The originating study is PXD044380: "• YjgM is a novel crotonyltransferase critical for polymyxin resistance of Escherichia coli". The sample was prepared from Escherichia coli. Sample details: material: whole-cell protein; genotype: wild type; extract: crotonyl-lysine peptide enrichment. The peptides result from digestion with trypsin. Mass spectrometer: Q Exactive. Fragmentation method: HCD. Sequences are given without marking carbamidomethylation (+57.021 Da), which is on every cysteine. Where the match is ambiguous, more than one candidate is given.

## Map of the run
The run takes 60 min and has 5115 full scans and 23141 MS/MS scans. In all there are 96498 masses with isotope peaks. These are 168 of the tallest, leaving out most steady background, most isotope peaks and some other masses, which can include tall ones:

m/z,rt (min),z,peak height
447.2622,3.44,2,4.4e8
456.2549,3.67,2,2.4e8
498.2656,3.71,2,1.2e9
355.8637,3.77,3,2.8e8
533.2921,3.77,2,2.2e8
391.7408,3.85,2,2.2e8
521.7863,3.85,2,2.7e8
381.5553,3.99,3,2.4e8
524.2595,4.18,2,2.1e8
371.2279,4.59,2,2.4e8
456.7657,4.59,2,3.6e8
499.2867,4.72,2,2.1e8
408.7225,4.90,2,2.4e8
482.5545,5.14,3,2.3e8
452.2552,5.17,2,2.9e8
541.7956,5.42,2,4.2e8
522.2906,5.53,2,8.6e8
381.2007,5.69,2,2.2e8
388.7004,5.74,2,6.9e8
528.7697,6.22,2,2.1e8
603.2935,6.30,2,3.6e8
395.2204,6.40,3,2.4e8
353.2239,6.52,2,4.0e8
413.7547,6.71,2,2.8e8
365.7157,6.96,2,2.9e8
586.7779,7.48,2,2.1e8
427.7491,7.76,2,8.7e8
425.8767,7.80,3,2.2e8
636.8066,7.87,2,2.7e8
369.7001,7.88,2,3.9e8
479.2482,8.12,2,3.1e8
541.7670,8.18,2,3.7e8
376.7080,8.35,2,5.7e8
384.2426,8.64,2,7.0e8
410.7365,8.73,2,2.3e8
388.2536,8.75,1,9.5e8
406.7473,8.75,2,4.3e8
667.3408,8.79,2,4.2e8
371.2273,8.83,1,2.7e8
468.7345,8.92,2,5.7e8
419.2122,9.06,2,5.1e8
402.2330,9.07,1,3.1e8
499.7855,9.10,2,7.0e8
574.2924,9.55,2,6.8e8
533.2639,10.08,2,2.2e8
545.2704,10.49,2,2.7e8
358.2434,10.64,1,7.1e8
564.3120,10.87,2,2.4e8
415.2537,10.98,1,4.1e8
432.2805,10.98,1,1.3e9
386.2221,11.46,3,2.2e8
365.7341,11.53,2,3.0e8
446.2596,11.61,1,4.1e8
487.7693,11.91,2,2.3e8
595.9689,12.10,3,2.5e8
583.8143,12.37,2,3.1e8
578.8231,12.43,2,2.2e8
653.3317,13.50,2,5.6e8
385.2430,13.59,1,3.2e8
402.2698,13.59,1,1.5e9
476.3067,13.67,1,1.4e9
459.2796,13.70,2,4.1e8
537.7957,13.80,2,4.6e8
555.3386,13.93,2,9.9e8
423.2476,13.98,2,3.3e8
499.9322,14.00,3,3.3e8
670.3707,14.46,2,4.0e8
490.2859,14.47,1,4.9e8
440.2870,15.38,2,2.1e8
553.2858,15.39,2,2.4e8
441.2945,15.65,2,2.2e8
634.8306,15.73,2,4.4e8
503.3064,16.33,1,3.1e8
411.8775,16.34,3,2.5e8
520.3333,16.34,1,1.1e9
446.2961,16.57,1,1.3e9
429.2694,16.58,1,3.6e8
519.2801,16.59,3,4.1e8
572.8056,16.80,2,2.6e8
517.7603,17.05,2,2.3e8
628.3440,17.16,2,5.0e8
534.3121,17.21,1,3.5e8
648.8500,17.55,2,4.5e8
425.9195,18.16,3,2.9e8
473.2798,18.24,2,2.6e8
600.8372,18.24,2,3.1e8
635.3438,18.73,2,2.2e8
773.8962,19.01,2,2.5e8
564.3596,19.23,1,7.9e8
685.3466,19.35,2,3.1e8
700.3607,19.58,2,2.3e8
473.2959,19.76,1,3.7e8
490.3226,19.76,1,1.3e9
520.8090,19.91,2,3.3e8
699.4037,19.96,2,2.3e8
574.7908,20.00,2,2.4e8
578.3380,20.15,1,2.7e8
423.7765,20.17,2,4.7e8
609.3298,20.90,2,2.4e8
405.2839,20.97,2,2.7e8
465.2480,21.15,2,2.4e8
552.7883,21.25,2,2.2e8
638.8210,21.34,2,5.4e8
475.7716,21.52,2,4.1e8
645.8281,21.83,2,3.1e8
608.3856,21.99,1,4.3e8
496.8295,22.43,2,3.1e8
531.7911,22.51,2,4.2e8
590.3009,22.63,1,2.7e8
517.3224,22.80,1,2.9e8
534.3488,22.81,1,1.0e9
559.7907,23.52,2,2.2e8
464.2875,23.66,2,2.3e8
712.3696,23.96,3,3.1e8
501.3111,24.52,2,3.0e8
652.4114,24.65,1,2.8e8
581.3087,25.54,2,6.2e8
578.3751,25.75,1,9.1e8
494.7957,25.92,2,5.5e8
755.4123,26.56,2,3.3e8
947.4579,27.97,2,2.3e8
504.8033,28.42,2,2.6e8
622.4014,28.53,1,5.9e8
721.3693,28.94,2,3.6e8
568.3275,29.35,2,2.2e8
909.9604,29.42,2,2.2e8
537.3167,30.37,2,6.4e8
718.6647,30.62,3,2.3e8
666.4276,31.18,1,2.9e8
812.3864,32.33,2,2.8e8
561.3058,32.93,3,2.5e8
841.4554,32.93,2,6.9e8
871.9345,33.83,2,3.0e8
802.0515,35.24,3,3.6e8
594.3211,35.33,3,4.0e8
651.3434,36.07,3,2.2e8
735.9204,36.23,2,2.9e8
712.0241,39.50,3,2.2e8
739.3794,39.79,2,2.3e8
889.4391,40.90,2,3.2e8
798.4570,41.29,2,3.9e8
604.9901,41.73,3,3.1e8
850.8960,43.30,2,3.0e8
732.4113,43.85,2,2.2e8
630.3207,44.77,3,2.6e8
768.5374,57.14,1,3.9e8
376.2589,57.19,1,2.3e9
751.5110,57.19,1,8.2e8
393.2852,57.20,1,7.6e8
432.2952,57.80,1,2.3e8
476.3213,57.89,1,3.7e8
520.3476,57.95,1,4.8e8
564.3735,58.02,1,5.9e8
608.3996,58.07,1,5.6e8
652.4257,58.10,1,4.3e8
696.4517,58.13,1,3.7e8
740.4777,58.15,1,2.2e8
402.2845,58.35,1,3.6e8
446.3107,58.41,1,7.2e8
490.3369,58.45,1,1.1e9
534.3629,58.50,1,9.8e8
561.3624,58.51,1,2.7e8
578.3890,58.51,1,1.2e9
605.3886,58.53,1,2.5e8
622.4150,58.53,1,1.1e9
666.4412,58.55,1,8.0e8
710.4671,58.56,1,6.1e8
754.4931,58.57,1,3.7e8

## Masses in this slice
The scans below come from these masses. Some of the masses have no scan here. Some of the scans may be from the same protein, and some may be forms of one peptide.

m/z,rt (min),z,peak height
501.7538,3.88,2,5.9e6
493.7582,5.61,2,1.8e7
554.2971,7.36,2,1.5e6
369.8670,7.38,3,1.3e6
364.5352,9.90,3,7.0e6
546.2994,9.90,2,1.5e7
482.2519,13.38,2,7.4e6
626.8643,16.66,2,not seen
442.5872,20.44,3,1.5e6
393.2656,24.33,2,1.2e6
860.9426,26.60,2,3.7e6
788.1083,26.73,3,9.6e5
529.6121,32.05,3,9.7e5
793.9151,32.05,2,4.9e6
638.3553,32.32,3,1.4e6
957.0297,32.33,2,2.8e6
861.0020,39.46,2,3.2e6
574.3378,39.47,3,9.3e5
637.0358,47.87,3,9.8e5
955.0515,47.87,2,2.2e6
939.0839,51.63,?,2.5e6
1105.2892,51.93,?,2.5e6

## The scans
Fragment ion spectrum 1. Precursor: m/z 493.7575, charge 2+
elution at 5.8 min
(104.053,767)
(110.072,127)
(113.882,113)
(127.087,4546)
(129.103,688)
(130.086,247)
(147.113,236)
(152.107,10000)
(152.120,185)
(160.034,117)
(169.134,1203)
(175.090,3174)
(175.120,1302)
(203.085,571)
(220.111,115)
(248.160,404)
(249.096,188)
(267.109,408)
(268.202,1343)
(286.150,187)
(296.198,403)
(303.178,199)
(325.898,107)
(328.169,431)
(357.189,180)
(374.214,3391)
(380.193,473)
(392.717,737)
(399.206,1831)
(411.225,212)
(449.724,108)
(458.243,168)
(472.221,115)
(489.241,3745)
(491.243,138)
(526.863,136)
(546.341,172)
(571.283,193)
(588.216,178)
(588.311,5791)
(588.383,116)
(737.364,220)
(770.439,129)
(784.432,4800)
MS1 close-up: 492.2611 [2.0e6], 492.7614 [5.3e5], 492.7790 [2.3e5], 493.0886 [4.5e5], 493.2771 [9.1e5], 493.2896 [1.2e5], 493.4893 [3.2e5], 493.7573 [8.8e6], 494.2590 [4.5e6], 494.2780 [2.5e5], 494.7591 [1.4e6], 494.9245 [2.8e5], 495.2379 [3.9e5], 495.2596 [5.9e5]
Interpreted peaks:
* 175.120 = y(1)
* 303.178 = y(2)
* 374.214 = y(3)
* 489.241 = y(4)
* 588.311 = y(5)
* 784.432 = y(6)
* 392.717 = y(6) 2+
* 458.243 = y(7) 2+
* 203.085 = b(2)
* 399.206 = b(3)
* 286.150 = y(2)-NH3
* 357.189 = y(3)-NH3
* 571.283 = y(5)-NH3
* 449.724 = y(7)-NH3 2+
* 175.090 = a(2)
* 268.202 = K(+68.03)V-CO internal
* 296.198 = K(+68.03)V internal
* 328.169 = MK(+68.03) internal
* 411.225 = K(+68.03)VD internal
* 104.053 = imm. M
Suggested sequence: AMK(+68.03)VDAQR (99%)

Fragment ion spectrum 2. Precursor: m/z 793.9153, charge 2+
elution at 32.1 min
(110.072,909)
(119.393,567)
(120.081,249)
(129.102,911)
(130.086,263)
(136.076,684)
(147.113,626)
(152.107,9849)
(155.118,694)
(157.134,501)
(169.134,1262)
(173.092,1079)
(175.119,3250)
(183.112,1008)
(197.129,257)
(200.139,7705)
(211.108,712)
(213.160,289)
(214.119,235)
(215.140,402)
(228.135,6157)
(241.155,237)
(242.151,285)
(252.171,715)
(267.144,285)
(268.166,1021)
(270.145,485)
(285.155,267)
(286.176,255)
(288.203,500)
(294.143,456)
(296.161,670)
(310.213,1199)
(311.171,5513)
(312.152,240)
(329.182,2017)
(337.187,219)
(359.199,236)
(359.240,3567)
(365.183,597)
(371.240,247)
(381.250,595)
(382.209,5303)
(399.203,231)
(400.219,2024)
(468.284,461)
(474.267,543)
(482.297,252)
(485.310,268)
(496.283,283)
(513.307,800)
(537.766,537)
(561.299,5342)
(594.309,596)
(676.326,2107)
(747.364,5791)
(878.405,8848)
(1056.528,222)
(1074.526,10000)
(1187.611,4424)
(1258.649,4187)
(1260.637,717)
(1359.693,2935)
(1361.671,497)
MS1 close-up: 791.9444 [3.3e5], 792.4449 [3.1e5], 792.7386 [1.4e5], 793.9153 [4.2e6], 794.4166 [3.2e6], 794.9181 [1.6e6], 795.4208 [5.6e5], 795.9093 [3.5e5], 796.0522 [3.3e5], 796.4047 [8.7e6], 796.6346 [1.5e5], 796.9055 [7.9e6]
Interpreted peaks:
* 175.119 = y(1)
* 288.203 = y(2)
* 359.240 = y(3)
* 474.267 = y(4)
* 561.299 = y(5)
* 676.326 = y(6)
* 747.364 = y(7)
* 878.405 = y(8)
* 1074.526 = y(9)
* 537.766 = y(9) 2+
* 1187.611 = y(10)
* 594.309 = y(10) 2+
* 1258.649 = y(11)
* 1359.693 = y(12)
* 228.135 = b(2)
* 329.182 = b(3)
* 400.219 = b(4)
* 513.307 = b(5)
* 365.183 = y(7)-H2O 2+
* 211.108 = b(2)-NH3
* 311.171 = b(3)-H2O
* 312.152 = b(3)-NH3
* 382.209 = b(4)-H2O
* 200.139 = a(2)
* 485.310 = a(5)
* 173.092 = TA internal
* 197.129 = LT-H2O internal
* 215.140 = LT internal
* 268.166 = LTA-H2O internal
* 286.176 = LTA internal
* 310.213 = IK(+68.03) internal
* 381.250 = AIK(+68.03) internal
* 482.297 = TAIK(+68.03) internal
Suggested sequence: NLTAIK(+68.03)MADSDALR (99%)

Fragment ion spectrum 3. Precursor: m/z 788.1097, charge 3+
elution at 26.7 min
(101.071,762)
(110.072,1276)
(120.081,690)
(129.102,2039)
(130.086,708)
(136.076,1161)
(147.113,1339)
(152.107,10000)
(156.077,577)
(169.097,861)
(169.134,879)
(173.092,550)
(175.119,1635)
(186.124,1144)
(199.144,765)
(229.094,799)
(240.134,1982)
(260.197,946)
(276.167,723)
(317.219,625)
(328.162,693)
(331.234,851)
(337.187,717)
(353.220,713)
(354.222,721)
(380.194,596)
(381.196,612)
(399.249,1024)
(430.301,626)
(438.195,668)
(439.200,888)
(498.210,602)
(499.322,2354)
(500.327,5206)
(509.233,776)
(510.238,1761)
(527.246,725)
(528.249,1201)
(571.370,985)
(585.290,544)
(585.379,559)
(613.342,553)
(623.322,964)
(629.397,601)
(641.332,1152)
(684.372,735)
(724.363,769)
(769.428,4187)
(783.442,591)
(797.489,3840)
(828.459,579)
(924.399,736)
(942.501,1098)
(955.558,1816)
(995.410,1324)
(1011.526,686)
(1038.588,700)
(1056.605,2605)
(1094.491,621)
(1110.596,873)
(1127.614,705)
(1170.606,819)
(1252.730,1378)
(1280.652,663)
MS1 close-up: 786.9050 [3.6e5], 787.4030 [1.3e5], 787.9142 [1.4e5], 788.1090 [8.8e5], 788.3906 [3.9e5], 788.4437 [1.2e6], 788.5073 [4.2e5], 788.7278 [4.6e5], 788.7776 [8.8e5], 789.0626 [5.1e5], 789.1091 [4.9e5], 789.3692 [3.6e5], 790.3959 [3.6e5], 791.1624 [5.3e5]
Interpreted peaks:
* 147.113 = y(1)
* 260.197 = y(2)
* 317.219 = y(3)
* 430.301 = y(4)
* 629.397 = y(6)
* 797.489 = y(8)
* 399.249 = y(8) 2+
* 955.558 = y(10)
* 1056.605 = y(11)
* 1252.730 = y(12)
* 186.124 = b(2)
* 684.372 = b(7)
* 783.442 = b(8)
* 1011.526 = b(10)
* 1110.596 = b(11)
* 129.102 = y(1)-H2O
* 130.086 = y(1)-NH3
* 1038.588 = y(11)-H2O
* 169.097 = b(2)-NH3
* 240.134 = PAA internal
* 328.162 = VNN internal
* 101.071 = imm. Q
Suggested sequence: GKDQGVVVNNVK(+68.03)TGTPAAQIGLK (99%)

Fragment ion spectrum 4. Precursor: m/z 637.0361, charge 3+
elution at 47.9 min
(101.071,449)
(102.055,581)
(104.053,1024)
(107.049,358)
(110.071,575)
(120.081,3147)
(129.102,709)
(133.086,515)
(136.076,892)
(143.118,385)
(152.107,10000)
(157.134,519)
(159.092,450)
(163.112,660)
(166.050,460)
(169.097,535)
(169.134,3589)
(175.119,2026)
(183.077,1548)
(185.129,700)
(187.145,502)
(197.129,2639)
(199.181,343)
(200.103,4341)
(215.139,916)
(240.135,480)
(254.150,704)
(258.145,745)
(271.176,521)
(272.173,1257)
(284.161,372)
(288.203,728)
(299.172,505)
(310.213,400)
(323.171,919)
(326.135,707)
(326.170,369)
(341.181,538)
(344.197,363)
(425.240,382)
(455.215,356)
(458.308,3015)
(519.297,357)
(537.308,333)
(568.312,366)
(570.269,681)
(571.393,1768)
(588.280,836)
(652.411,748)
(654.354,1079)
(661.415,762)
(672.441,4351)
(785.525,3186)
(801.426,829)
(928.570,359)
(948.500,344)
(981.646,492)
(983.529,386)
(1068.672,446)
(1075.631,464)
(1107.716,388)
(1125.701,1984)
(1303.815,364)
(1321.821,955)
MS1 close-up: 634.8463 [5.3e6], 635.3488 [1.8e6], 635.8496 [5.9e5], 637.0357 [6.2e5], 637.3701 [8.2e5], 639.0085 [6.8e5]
Interpreted peaks:
* 175.119 = y(1)
* 288.203 = y(2)
* 458.308 = y(4)
* 571.393 = y(5)
* 672.441 = y(6)
* 785.525 = y(7)
* 981.646 = y(8)
* 1068.672 = y(9)
* 1125.701 = y(10)
* 1321.821 = y(12)
* 661.415 = y(12) 2+
* 200.103 = b(2)
* 299.172 = b(3)
* 588.280 = b(6)
* 1303.815 = y(12)-H2O
* 652.411 = y(12)-H2O 2+
* 183.077 = b(2)-NH3
* 570.269 = b(6)-H2O
* 271.176 = a(3)
* 169.134 = PV-CO internal
* 187.145 = LT-CO internal
* 197.129 = PV internal
* 215.139 = LT internal
* 240.135 = VGT-H2O internal
* 254.150 = PVG internal
* 258.145 = VGT internal
* 284.161 = SK(+68.03) internal
* 310.213 = K(+68.03)L internal
* 323.171 = GSK(+68.03)-H2O internal
* 341.181 = GSK(+68.03) internal
* 101.071 = imm. Q
* 104.053 = imm. M
Suggested sequence: AQVGTMPVGSK(+68.03)LTLGLLR (99%)

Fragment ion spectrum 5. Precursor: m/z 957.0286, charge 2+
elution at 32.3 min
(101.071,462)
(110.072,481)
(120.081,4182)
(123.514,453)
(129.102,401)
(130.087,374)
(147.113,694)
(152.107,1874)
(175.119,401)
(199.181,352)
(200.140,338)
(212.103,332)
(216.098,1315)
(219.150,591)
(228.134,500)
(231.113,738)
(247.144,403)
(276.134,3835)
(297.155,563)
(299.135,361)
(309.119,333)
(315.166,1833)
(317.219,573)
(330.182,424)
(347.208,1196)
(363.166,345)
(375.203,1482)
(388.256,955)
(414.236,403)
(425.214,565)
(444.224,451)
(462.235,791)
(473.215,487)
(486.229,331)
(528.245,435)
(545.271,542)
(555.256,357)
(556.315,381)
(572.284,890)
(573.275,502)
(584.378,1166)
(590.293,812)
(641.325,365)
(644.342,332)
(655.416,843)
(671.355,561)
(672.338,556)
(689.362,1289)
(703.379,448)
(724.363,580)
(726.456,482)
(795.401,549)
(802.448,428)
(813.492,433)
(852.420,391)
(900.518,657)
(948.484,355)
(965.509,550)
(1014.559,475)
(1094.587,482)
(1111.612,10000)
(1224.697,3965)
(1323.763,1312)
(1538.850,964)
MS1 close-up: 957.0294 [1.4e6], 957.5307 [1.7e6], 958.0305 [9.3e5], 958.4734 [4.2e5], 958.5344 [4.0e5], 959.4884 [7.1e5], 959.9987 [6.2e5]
Interpreted peaks:
* 147.113 = y(1)
* 317.219 = y(3)
* 388.256 = y(4)
* 584.378 = y(5)
* 655.416 = y(6)
* 726.456 = y(7)
* 813.492 = y(8)
* 900.518 = y(9)
* 1014.559 = y(10)
* 1111.612 = y(11)
* 556.315 = y(11) 2+
* 1224.697 = y(12)
* 1323.763 = y(13)
* 1538.850 = y(15)
* 276.134 = b(3)
* 375.203 = b(4)
* 462.235 = b(5)
* 590.293 = b(6)
* 689.362 = b(7)
* 802.448 = b(8)
* 129.102 = y(1)-H2O
* 130.087 = y(1)-NH3
* 1094.587 = y(11)-NH3
* 444.224 = b(5)-H2O
* 572.284 = b(6)-H2O
* 671.355 = b(7)-H2O
* 672.338 = b(7)-NH3
* 101.071 = a(2)
* 347.208 = a(4)
* 200.140 = QV-CO internal
* 212.103 = PN internal
* 216.098 = SQ internal
* 219.150 = FV-CO internal
* 228.134 = QV internal
* 247.144 = FV internal
* 297.155 = VSQ-H2O internal
* 299.135 = PNS internal
* 315.166 = VSQ internal
* 414.236 = VSQV internal
* 528.245 = PNSSAA internal
* 120.081 = imm. F
Suggested sequence: GAFVSQVLPNSSAAK(+68.03)AGIK (99%)

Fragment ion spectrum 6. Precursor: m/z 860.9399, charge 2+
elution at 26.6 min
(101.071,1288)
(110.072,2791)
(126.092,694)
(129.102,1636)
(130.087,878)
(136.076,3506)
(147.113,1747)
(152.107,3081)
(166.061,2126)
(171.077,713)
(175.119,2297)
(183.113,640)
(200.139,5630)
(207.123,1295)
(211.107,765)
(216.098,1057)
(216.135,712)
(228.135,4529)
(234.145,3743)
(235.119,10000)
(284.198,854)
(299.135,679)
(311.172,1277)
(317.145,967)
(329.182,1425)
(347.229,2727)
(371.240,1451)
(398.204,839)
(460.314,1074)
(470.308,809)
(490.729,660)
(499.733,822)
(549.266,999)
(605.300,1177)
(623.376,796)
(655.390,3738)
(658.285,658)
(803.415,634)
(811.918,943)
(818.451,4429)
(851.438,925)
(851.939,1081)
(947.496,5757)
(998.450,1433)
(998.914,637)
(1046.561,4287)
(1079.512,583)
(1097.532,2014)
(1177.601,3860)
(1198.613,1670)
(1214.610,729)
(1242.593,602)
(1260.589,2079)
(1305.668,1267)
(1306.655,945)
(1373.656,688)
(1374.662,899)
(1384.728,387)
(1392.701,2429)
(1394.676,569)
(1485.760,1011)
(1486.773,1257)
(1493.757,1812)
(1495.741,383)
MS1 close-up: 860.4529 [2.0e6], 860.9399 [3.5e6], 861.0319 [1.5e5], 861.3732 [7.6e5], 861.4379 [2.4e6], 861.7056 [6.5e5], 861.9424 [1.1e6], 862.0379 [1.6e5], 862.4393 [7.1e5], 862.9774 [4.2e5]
Interpreted peaks:
* 175.119 = y(1)
* 371.240 = y(2)
* 470.308 = y(3)
* 655.390 = y(5)
* 818.451 = y(6)
* 947.496 = y(7)
* 1046.561 = y(8)
* 1177.601 = y(9)
* 1305.668 = y(10)
* 1392.701 = y(11)
* 1493.757 = y(12)
* 228.135 = b(2)
* 329.182 = b(3)
* 211.107 = b(2)-NH3
* 311.172 = b(3)-H2O
* 398.204 = b(4)-H2O
* 658.285 = b(6)-NH3
* 200.139 = a(2)
* 851.939 = p-H2O 2+
* 216.098 = SQ internal
* 299.135 = TSQ-H2O internal
* 317.145 = TSQ internal
* 101.071 = imm. Q
* 136.076 = imm. Y
Suggested sequence: NLTSQMVEYGQVK(+68.03)R (99%)

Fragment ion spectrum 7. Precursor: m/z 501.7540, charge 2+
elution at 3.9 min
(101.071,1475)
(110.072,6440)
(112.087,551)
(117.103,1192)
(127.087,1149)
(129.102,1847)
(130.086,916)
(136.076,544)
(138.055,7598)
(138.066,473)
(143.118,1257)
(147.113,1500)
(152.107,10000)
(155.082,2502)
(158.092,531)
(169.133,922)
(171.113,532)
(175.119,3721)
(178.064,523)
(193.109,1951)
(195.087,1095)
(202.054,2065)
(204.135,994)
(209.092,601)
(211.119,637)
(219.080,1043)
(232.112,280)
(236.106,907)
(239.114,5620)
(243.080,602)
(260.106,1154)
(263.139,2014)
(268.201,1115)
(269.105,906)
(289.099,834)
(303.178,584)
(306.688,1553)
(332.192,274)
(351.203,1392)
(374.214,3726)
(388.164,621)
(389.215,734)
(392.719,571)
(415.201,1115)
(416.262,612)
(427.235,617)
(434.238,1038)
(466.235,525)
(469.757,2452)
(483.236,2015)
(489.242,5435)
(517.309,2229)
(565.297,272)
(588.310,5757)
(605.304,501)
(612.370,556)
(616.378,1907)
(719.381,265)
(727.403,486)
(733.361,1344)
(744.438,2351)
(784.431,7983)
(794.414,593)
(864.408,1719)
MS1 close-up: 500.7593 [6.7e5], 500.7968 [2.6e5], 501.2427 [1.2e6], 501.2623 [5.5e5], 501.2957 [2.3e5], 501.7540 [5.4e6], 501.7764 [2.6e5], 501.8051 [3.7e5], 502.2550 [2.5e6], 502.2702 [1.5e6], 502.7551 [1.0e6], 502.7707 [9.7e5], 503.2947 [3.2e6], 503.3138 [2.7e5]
Compared with scan 1, the neutral mass is about 15.99 Da heavier. Recurring here: scan 1's y(1), y(2), y(3), y(4), y(5), y(6) and y(6) 2+. Moved by the same mass, divided by the ion's charge: scan 1's b(2) to 219.080, b(3) to 415.201, y(7) 2+ to 466.235.
Interpreted peaks:
* 175.119 = y(1)
* 303.178 = y(2)
* 374.214 = y(3)
* 489.242 = y(4)
* 588.310 = y(5)
* 784.431 = y(6)
* 392.719 = y(6) 2+
* 466.235 = y(7) 2+
* 219.080 = b(2)
* 415.201 = b(3)
* 158.092 = y(1)-NH3
* 434.238 = y(7)-CH4SO 2+
* 155.082 = b(2)-CH4SO
* 351.203 = b(3)-CH4SO
* 565.297 = b(5)-CH4SO
* 469.757 = p-CH4SO 2+
* 101.071 = imm. Q
* 112.087 = imm. R-NH3
Suggested sequence: AM(+15.99)K(+68.03)VDAQR (99%)

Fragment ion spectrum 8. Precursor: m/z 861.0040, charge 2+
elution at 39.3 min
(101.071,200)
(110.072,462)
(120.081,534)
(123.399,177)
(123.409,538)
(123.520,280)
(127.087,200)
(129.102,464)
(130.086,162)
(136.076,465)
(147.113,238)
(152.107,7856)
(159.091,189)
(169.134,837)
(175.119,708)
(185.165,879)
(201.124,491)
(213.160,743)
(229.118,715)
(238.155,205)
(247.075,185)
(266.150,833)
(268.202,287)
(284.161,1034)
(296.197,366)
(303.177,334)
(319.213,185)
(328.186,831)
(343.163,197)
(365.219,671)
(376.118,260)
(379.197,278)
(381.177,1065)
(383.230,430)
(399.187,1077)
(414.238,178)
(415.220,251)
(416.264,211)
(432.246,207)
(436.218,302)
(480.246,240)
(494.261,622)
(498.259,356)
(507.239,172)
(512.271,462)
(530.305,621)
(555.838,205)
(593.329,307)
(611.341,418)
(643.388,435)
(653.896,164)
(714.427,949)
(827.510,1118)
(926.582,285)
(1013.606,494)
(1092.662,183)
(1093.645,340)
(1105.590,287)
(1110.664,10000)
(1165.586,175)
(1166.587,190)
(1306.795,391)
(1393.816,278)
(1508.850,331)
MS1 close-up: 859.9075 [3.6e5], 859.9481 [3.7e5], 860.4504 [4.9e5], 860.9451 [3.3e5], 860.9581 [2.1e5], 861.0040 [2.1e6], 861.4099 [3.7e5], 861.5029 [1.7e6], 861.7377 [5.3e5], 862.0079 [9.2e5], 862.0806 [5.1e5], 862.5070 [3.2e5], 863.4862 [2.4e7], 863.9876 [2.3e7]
Interpreted peaks:
* 175.119 = y(1)
* 303.177 = y(2)
* 416.264 = y(3)
* 530.305 = y(4)
* 643.388 = y(5)
* 714.427 = y(6)
* 827.510 = y(7)
* 926.582 = y(8)
* 1013.606 = y(9)
* 1110.664 = y(10)
* 555.838 = y(10) 2+
* 1306.795 = y(11)
* 653.896 = y(11) 2+
* 1393.816 = y(12)
* 1508.850 = y(13)
* 213.160 = b(2)
* 328.186 = b(3)
* 415.220 = b(4)
* 611.341 = b(5)
* 1092.662 = y(10)-H2O
* 1093.645 = y(10)-NH3
* 593.329 = b(5)-H2O
* 185.165 = a(2)
* 201.124 = LD-CO internal
* 229.118 = LD internal
* 266.150 = SK(+68.03)-H2O internal
* 284.161 = SK(+68.03) internal
* 381.177 = DSK(+68.03)-H2O internal
* 399.187 = DSK(+68.03) internal
* 512.271 = LDSK(+68.03) internal
* 101.071 = imm. Q
Suggested sequence: VLDSK(+68.03)PSVLALNIQR (99%)

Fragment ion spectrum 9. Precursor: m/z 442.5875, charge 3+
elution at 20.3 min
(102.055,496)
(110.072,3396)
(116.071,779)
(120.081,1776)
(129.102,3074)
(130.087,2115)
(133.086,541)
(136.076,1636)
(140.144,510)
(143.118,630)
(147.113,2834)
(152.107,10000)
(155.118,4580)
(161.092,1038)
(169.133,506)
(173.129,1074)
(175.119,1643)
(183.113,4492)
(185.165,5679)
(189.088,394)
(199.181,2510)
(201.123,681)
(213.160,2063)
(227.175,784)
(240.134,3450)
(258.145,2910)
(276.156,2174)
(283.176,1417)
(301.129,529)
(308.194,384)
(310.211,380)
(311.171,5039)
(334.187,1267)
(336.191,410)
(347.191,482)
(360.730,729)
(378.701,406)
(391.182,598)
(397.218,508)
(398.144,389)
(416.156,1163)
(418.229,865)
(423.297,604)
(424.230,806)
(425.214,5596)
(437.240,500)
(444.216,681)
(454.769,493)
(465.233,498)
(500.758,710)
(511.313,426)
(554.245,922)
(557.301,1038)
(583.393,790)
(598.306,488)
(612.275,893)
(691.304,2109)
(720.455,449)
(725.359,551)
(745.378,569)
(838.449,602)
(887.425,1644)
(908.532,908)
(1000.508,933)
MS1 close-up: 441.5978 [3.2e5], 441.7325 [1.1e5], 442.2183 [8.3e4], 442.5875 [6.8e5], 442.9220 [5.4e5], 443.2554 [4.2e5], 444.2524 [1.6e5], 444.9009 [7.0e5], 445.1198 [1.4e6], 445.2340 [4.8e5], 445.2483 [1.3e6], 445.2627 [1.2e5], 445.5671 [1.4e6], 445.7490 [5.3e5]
Interpreted peaks:
* 147.113 = y(1)
* 276.156 = y(2)
* 391.182 = y(3)
* 554.245 = y(4)
* 691.304 = y(5)
* 887.425 = y(6)
* 444.216 = y(6) 2+
* 1000.508 = y(7)
* 500.758 = y(7) 2+
* 557.301 = y(8) 2+
* 213.160 = b(2)
* 129.102 = y(1)-H2O
* 130.087 = y(1)-NH3
* 258.145 = y(2)-H2O
* 185.165 = a(2)
* 416.156 = HYD internal
* 423.297 = LLK(+68.03) internal
* 612.275 = K(+68.03)HYD internal
* 102.055 = imm. E
* 110.072 = imm. H
* 136.076 = imm. Y
Suggested sequence: IVLLK(+68.03)HYDEK (99%)

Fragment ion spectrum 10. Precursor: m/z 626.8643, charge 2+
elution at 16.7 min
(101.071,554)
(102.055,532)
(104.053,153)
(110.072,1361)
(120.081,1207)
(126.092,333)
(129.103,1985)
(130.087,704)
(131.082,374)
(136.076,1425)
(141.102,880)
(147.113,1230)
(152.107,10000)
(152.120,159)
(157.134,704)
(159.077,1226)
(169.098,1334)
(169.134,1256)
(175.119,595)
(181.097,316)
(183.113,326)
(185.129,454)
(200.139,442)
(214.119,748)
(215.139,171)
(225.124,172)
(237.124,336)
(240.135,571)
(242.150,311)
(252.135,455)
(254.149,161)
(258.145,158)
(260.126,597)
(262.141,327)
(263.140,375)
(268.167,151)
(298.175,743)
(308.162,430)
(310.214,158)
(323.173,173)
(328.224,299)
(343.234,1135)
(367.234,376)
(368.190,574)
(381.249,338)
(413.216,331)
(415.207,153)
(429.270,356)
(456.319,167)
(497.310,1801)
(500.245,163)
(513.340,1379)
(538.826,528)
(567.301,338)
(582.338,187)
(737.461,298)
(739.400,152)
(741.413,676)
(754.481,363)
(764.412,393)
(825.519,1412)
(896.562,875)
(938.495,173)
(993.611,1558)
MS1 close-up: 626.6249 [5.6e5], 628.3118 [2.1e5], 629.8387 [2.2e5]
Interpreted peaks:
* 147.113 = y(1)
* 343.234 = y(2)
* 456.319 = y(3)
* 513.340 = y(4)
* 754.481 = y(6)
* 825.519 = y(7)
* 896.562 = y(8)
* 993.611 = y(9)
* 497.310 = y(9) 2+
* 159.077 = b(2)
* 260.126 = b(3)
* 129.103 = y(1)-H2O
* 130.087 = y(1)-NH3
* 737.461 = y(6)-NH3
* 538.826 = y(10)-H2O 2+
* 131.082 = a(2)
* 240.135 = PAA internal
* 367.234 = GLK(+68.03) internal
* 101.071 = imm. Q
Suggested sequence: TGTPAAQIGLK(+68.03)K (99%)

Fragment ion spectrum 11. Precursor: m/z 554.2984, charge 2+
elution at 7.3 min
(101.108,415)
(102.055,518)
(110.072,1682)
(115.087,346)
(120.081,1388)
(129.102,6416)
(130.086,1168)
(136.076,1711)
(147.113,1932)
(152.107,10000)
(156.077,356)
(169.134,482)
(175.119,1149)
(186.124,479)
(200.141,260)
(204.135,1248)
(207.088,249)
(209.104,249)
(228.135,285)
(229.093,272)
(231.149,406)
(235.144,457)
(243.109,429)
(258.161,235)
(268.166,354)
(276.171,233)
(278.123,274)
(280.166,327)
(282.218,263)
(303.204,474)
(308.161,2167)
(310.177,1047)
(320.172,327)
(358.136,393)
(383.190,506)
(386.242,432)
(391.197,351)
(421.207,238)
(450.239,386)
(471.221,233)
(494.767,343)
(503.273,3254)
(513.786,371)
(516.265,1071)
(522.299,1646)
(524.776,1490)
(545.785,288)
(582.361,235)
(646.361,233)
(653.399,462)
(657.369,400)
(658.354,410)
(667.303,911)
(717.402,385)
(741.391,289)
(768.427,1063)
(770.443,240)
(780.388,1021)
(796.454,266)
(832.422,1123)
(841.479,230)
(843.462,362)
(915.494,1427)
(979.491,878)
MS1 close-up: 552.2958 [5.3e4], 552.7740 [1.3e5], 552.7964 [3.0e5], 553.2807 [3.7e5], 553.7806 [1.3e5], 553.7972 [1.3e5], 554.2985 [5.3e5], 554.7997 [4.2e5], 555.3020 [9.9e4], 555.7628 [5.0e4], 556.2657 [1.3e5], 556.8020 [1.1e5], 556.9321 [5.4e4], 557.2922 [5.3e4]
Interpreted peaks:
* 147.113 = y(1)
* 204.135 = y(2)
* 303.204 = y(3)
* 450.239 = y(4)
* 646.361 = y(5)
* 717.402 = y(6)
* 832.422 = y(7)
* 979.491 = y(8)
* 276.171 = b(2)
* 391.197 = b(3)
* 658.354 = b(5)
* 129.102 = y(1)-H2O
* 130.086 = y(1)-NH3
* 186.124 = y(2)-H2O
* 386.242 = y(4)-CH4SO
* 582.361 = y(5)-CH4SO
* 653.399 = y(6)-CH4SO
* 768.427 = y(7)-CH4SO
* 915.494 = y(8)-CH4SO
* 258.161 = b(2)-H2O
* 741.391 = b(6)-CH4SO
* 101.108 = a(1)
* 522.299 = p-CH4SO 2+
* 545.785 = p-NH3 2+
* 120.081 = imm. F
Suggested sequence: KFDAK(+68.03)M(+15.99)VGK (99%)

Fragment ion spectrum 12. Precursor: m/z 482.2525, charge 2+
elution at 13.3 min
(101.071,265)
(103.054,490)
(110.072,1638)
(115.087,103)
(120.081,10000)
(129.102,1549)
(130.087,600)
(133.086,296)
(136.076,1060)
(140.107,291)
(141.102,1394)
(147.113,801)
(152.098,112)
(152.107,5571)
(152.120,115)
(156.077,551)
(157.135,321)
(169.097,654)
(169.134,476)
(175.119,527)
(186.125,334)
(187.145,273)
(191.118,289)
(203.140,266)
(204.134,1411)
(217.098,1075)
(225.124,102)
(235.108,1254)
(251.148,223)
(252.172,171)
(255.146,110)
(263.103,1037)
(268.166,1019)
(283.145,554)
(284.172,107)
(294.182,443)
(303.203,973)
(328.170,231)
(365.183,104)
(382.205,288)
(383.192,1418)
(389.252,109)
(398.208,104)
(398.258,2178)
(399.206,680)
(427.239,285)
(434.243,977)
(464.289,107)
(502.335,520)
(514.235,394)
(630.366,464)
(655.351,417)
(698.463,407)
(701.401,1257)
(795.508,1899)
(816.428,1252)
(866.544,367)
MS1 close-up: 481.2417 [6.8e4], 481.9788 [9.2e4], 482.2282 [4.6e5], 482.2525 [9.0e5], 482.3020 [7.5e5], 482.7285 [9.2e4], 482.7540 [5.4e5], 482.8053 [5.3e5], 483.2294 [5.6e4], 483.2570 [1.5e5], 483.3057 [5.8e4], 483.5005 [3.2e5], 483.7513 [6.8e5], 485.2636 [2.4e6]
Against scan 11, the neutral mass is about 144.09 Da lighter. Recurring here: that scan's y(1), y(2) and y(3).
Interpreted peaks:
* 147.113 = y(1)
* 204.134 = y(2)
* 303.203 = y(3)
* 434.243 = y(4)
* 630.366 = y(5)
* 701.401 = y(6)
* 816.428 = y(7)
* 263.103 = b(2)
* 129.102 = y(1)-H2O
* 130.087 = y(1)-NH3
* 186.125 = y(2)-H2O
* 235.108 = a(2)
* 268.166 = AK(+68.03) internal
* 328.170 = K(+68.03)M internal
* 383.192 = DAK(+68.03) internal
* 399.206 = AK(+68.03)M internal
* 427.239 = K(+68.03)MV internal
* 514.235 = DAK(+68.03)M internal
* 120.081 = imm. F
Suggested sequence: FDAK(+68.03)MVGK (99%)

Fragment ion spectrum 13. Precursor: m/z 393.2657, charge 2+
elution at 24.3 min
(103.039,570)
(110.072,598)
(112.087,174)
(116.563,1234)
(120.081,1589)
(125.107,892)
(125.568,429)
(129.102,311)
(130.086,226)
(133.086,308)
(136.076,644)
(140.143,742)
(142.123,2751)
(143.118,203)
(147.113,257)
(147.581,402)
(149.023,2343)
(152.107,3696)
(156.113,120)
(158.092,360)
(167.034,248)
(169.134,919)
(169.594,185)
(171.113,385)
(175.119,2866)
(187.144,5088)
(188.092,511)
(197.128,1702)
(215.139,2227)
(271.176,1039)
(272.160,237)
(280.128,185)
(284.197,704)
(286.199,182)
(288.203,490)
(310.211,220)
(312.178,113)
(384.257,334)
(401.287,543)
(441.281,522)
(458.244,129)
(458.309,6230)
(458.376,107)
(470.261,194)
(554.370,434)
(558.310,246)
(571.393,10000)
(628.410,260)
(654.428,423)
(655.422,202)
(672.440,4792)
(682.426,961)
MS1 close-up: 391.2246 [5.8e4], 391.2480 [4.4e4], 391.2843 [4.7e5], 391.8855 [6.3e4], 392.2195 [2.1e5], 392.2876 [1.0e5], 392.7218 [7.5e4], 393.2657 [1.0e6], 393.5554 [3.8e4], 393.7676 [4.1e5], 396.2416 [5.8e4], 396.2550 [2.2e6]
Compared with scan 4, this peptide measures about 1123.57 Da lighter. Shared peaks include scan 4's y(1), y(2), y(4), y(5) and y(6).
Interpreted peaks:
* 175.119 = y(1)
* 288.203 = y(2)
* 401.287 = y(3)
* 458.309 = y(4)
* 571.393 = y(5)
* 286.199 = y(5) 2+
* 672.440 = y(6)
* 215.139 = b(2)
* 158.092 = y(1)-NH3
* 271.176 = y(2)-NH3
* 441.281 = y(4)-NH3
* 554.370 = y(5)-NH3
* 654.428 = y(6)-H2O
* 197.128 = b(2)-H2O
* 310.211 = b(3)-H2O
* 187.144 = a(2)
* 384.257 = p-H2O 2+
* 143.118 = LG-CO internal
* 171.113 = LG internal
* 272.160 = TLG internal
* 284.197 = LGL internal
* 112.087 = imm. R-NH3
Suggested sequence: LTLGLLR (99%)

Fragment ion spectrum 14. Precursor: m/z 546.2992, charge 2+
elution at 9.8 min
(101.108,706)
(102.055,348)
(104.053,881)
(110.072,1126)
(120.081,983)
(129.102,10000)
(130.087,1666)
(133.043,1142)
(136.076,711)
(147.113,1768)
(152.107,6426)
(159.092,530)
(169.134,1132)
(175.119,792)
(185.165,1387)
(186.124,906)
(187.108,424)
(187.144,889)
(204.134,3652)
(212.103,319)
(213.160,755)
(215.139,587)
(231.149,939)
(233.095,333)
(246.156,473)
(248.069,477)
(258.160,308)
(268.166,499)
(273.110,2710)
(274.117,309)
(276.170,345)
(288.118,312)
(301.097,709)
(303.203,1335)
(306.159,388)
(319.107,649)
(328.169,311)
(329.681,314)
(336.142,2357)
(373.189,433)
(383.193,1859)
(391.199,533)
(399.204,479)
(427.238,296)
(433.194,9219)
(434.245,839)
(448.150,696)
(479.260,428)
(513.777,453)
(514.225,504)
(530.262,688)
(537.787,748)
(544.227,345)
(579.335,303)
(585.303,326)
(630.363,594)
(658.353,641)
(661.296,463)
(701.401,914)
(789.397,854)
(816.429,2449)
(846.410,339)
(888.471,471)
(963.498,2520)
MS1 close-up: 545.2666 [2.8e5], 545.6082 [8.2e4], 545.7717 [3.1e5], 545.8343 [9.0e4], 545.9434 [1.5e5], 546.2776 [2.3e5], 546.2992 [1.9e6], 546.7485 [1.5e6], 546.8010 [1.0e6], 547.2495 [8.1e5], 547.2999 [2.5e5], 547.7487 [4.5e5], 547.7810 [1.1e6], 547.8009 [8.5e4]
Compared with scan 11, the neutral mass is about 16.00 Da lighter. The peaks in common include that scan's b(2), b(3), b(5), y(1), y(2) and y(3). Shifted by that mass: scan 11's y(4) to 434.245, y(5) to 630.363, y(6) to 701.401, y(7) to 816.429, y(8) to 963.498.
Interpreted peaks:
* 147.113 = y(1)
* 204.134 = y(2)
* 303.203 = y(3)
* 434.245 = y(4)
* 630.363 = y(5)
* 701.401 = y(6)
* 816.429 = y(7)
* 963.498 = y(8)
* 276.170 = b(2)
* 391.199 = b(3)
* 658.353 = b(5)
* 329.681 = b(5) 2+
* 789.397 = b(6)
* 888.471 = b(7)
* 129.102 = y(1)-H2O
* 130.087 = y(1)-NH3
* 186.124 = y(2)-H2O
* 187.108 = y(2)-NH3
* 258.160 = b(2)-H2O
* 373.189 = b(3)-H2O
* 101.108 = a(1)
* 537.787 = p-NH3 2+
* 383.193 = DAK(+68.03) internal
* 399.204 = AK(+68.03)M internal
* 427.238 = K(+68.03)MV internal
* 530.262 = FDAK(+68.03) internal
* 104.053 = imm. M
* 120.081 = imm. F
Suggested sequence: KFDAK(+68.03)MVGK (99%)

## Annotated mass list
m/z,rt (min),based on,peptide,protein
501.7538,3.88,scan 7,AM(+15.99)K(+68.03)VDAQR,degP
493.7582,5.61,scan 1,AMK(+68.03)VDAQR,degP
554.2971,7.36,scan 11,KFDAK(+68.03)M(+15.99)VGK,degP
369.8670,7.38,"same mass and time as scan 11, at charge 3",KFDAK(+68.03)M(+15.99)VGK,degP
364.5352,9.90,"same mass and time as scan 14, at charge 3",KFDAK(+68.03)MVGK,degP
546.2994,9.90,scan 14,KFDAK(+68.03)MVGK,degP
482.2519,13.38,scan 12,FDAK(+68.03)MVGK,degP
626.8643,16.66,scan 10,TGTPAAQIGLK(+68.03)K,degP
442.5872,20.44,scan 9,IVLLK(+68.03)HYDEK,pdxH
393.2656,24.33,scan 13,LTLGLLR,degP
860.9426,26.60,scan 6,NLTSQMVEYGQVK(+68.03)R,degP
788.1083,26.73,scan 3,GKDQGVVVNNVK(+68.03)TGTPAAQIGLK,degP
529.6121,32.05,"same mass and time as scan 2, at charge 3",NLTAIK(+68.03)MADSDALR,degP
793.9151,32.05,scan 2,NLTAIK(+68.03)MADSDALR,degP
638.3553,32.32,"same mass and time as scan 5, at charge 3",GAFVSQVLPNSSAAK(+68.03)AGIK,degP
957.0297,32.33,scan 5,GAFVSQVLPNSSAAK(+68.03)AGIK,degP
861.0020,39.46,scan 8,VLDSK(+68.03)PSVLALNIQR,degP
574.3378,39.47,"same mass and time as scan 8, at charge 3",VLDSK(+68.03)PSVLALNIQR,degP
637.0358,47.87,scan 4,AQVGTMPVGSK(+68.03)LTLGLLR,degP
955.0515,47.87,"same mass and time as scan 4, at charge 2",AQVGTMPVGSK(+68.03)LTLGLLR,degP
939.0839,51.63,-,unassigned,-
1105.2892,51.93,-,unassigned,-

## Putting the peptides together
- Scans 1, 2, 3, 4, 5, 6, 7, 8, 10, 11, 12, 13 and 14: 11 peptides of Periplasmic serine endoprotease DegP (degP, P0C0V1). These scans cover residues 148-156, 172-185, 275-288, 305-331, 352-369, 406-429 and 450-464 of its 474 residues.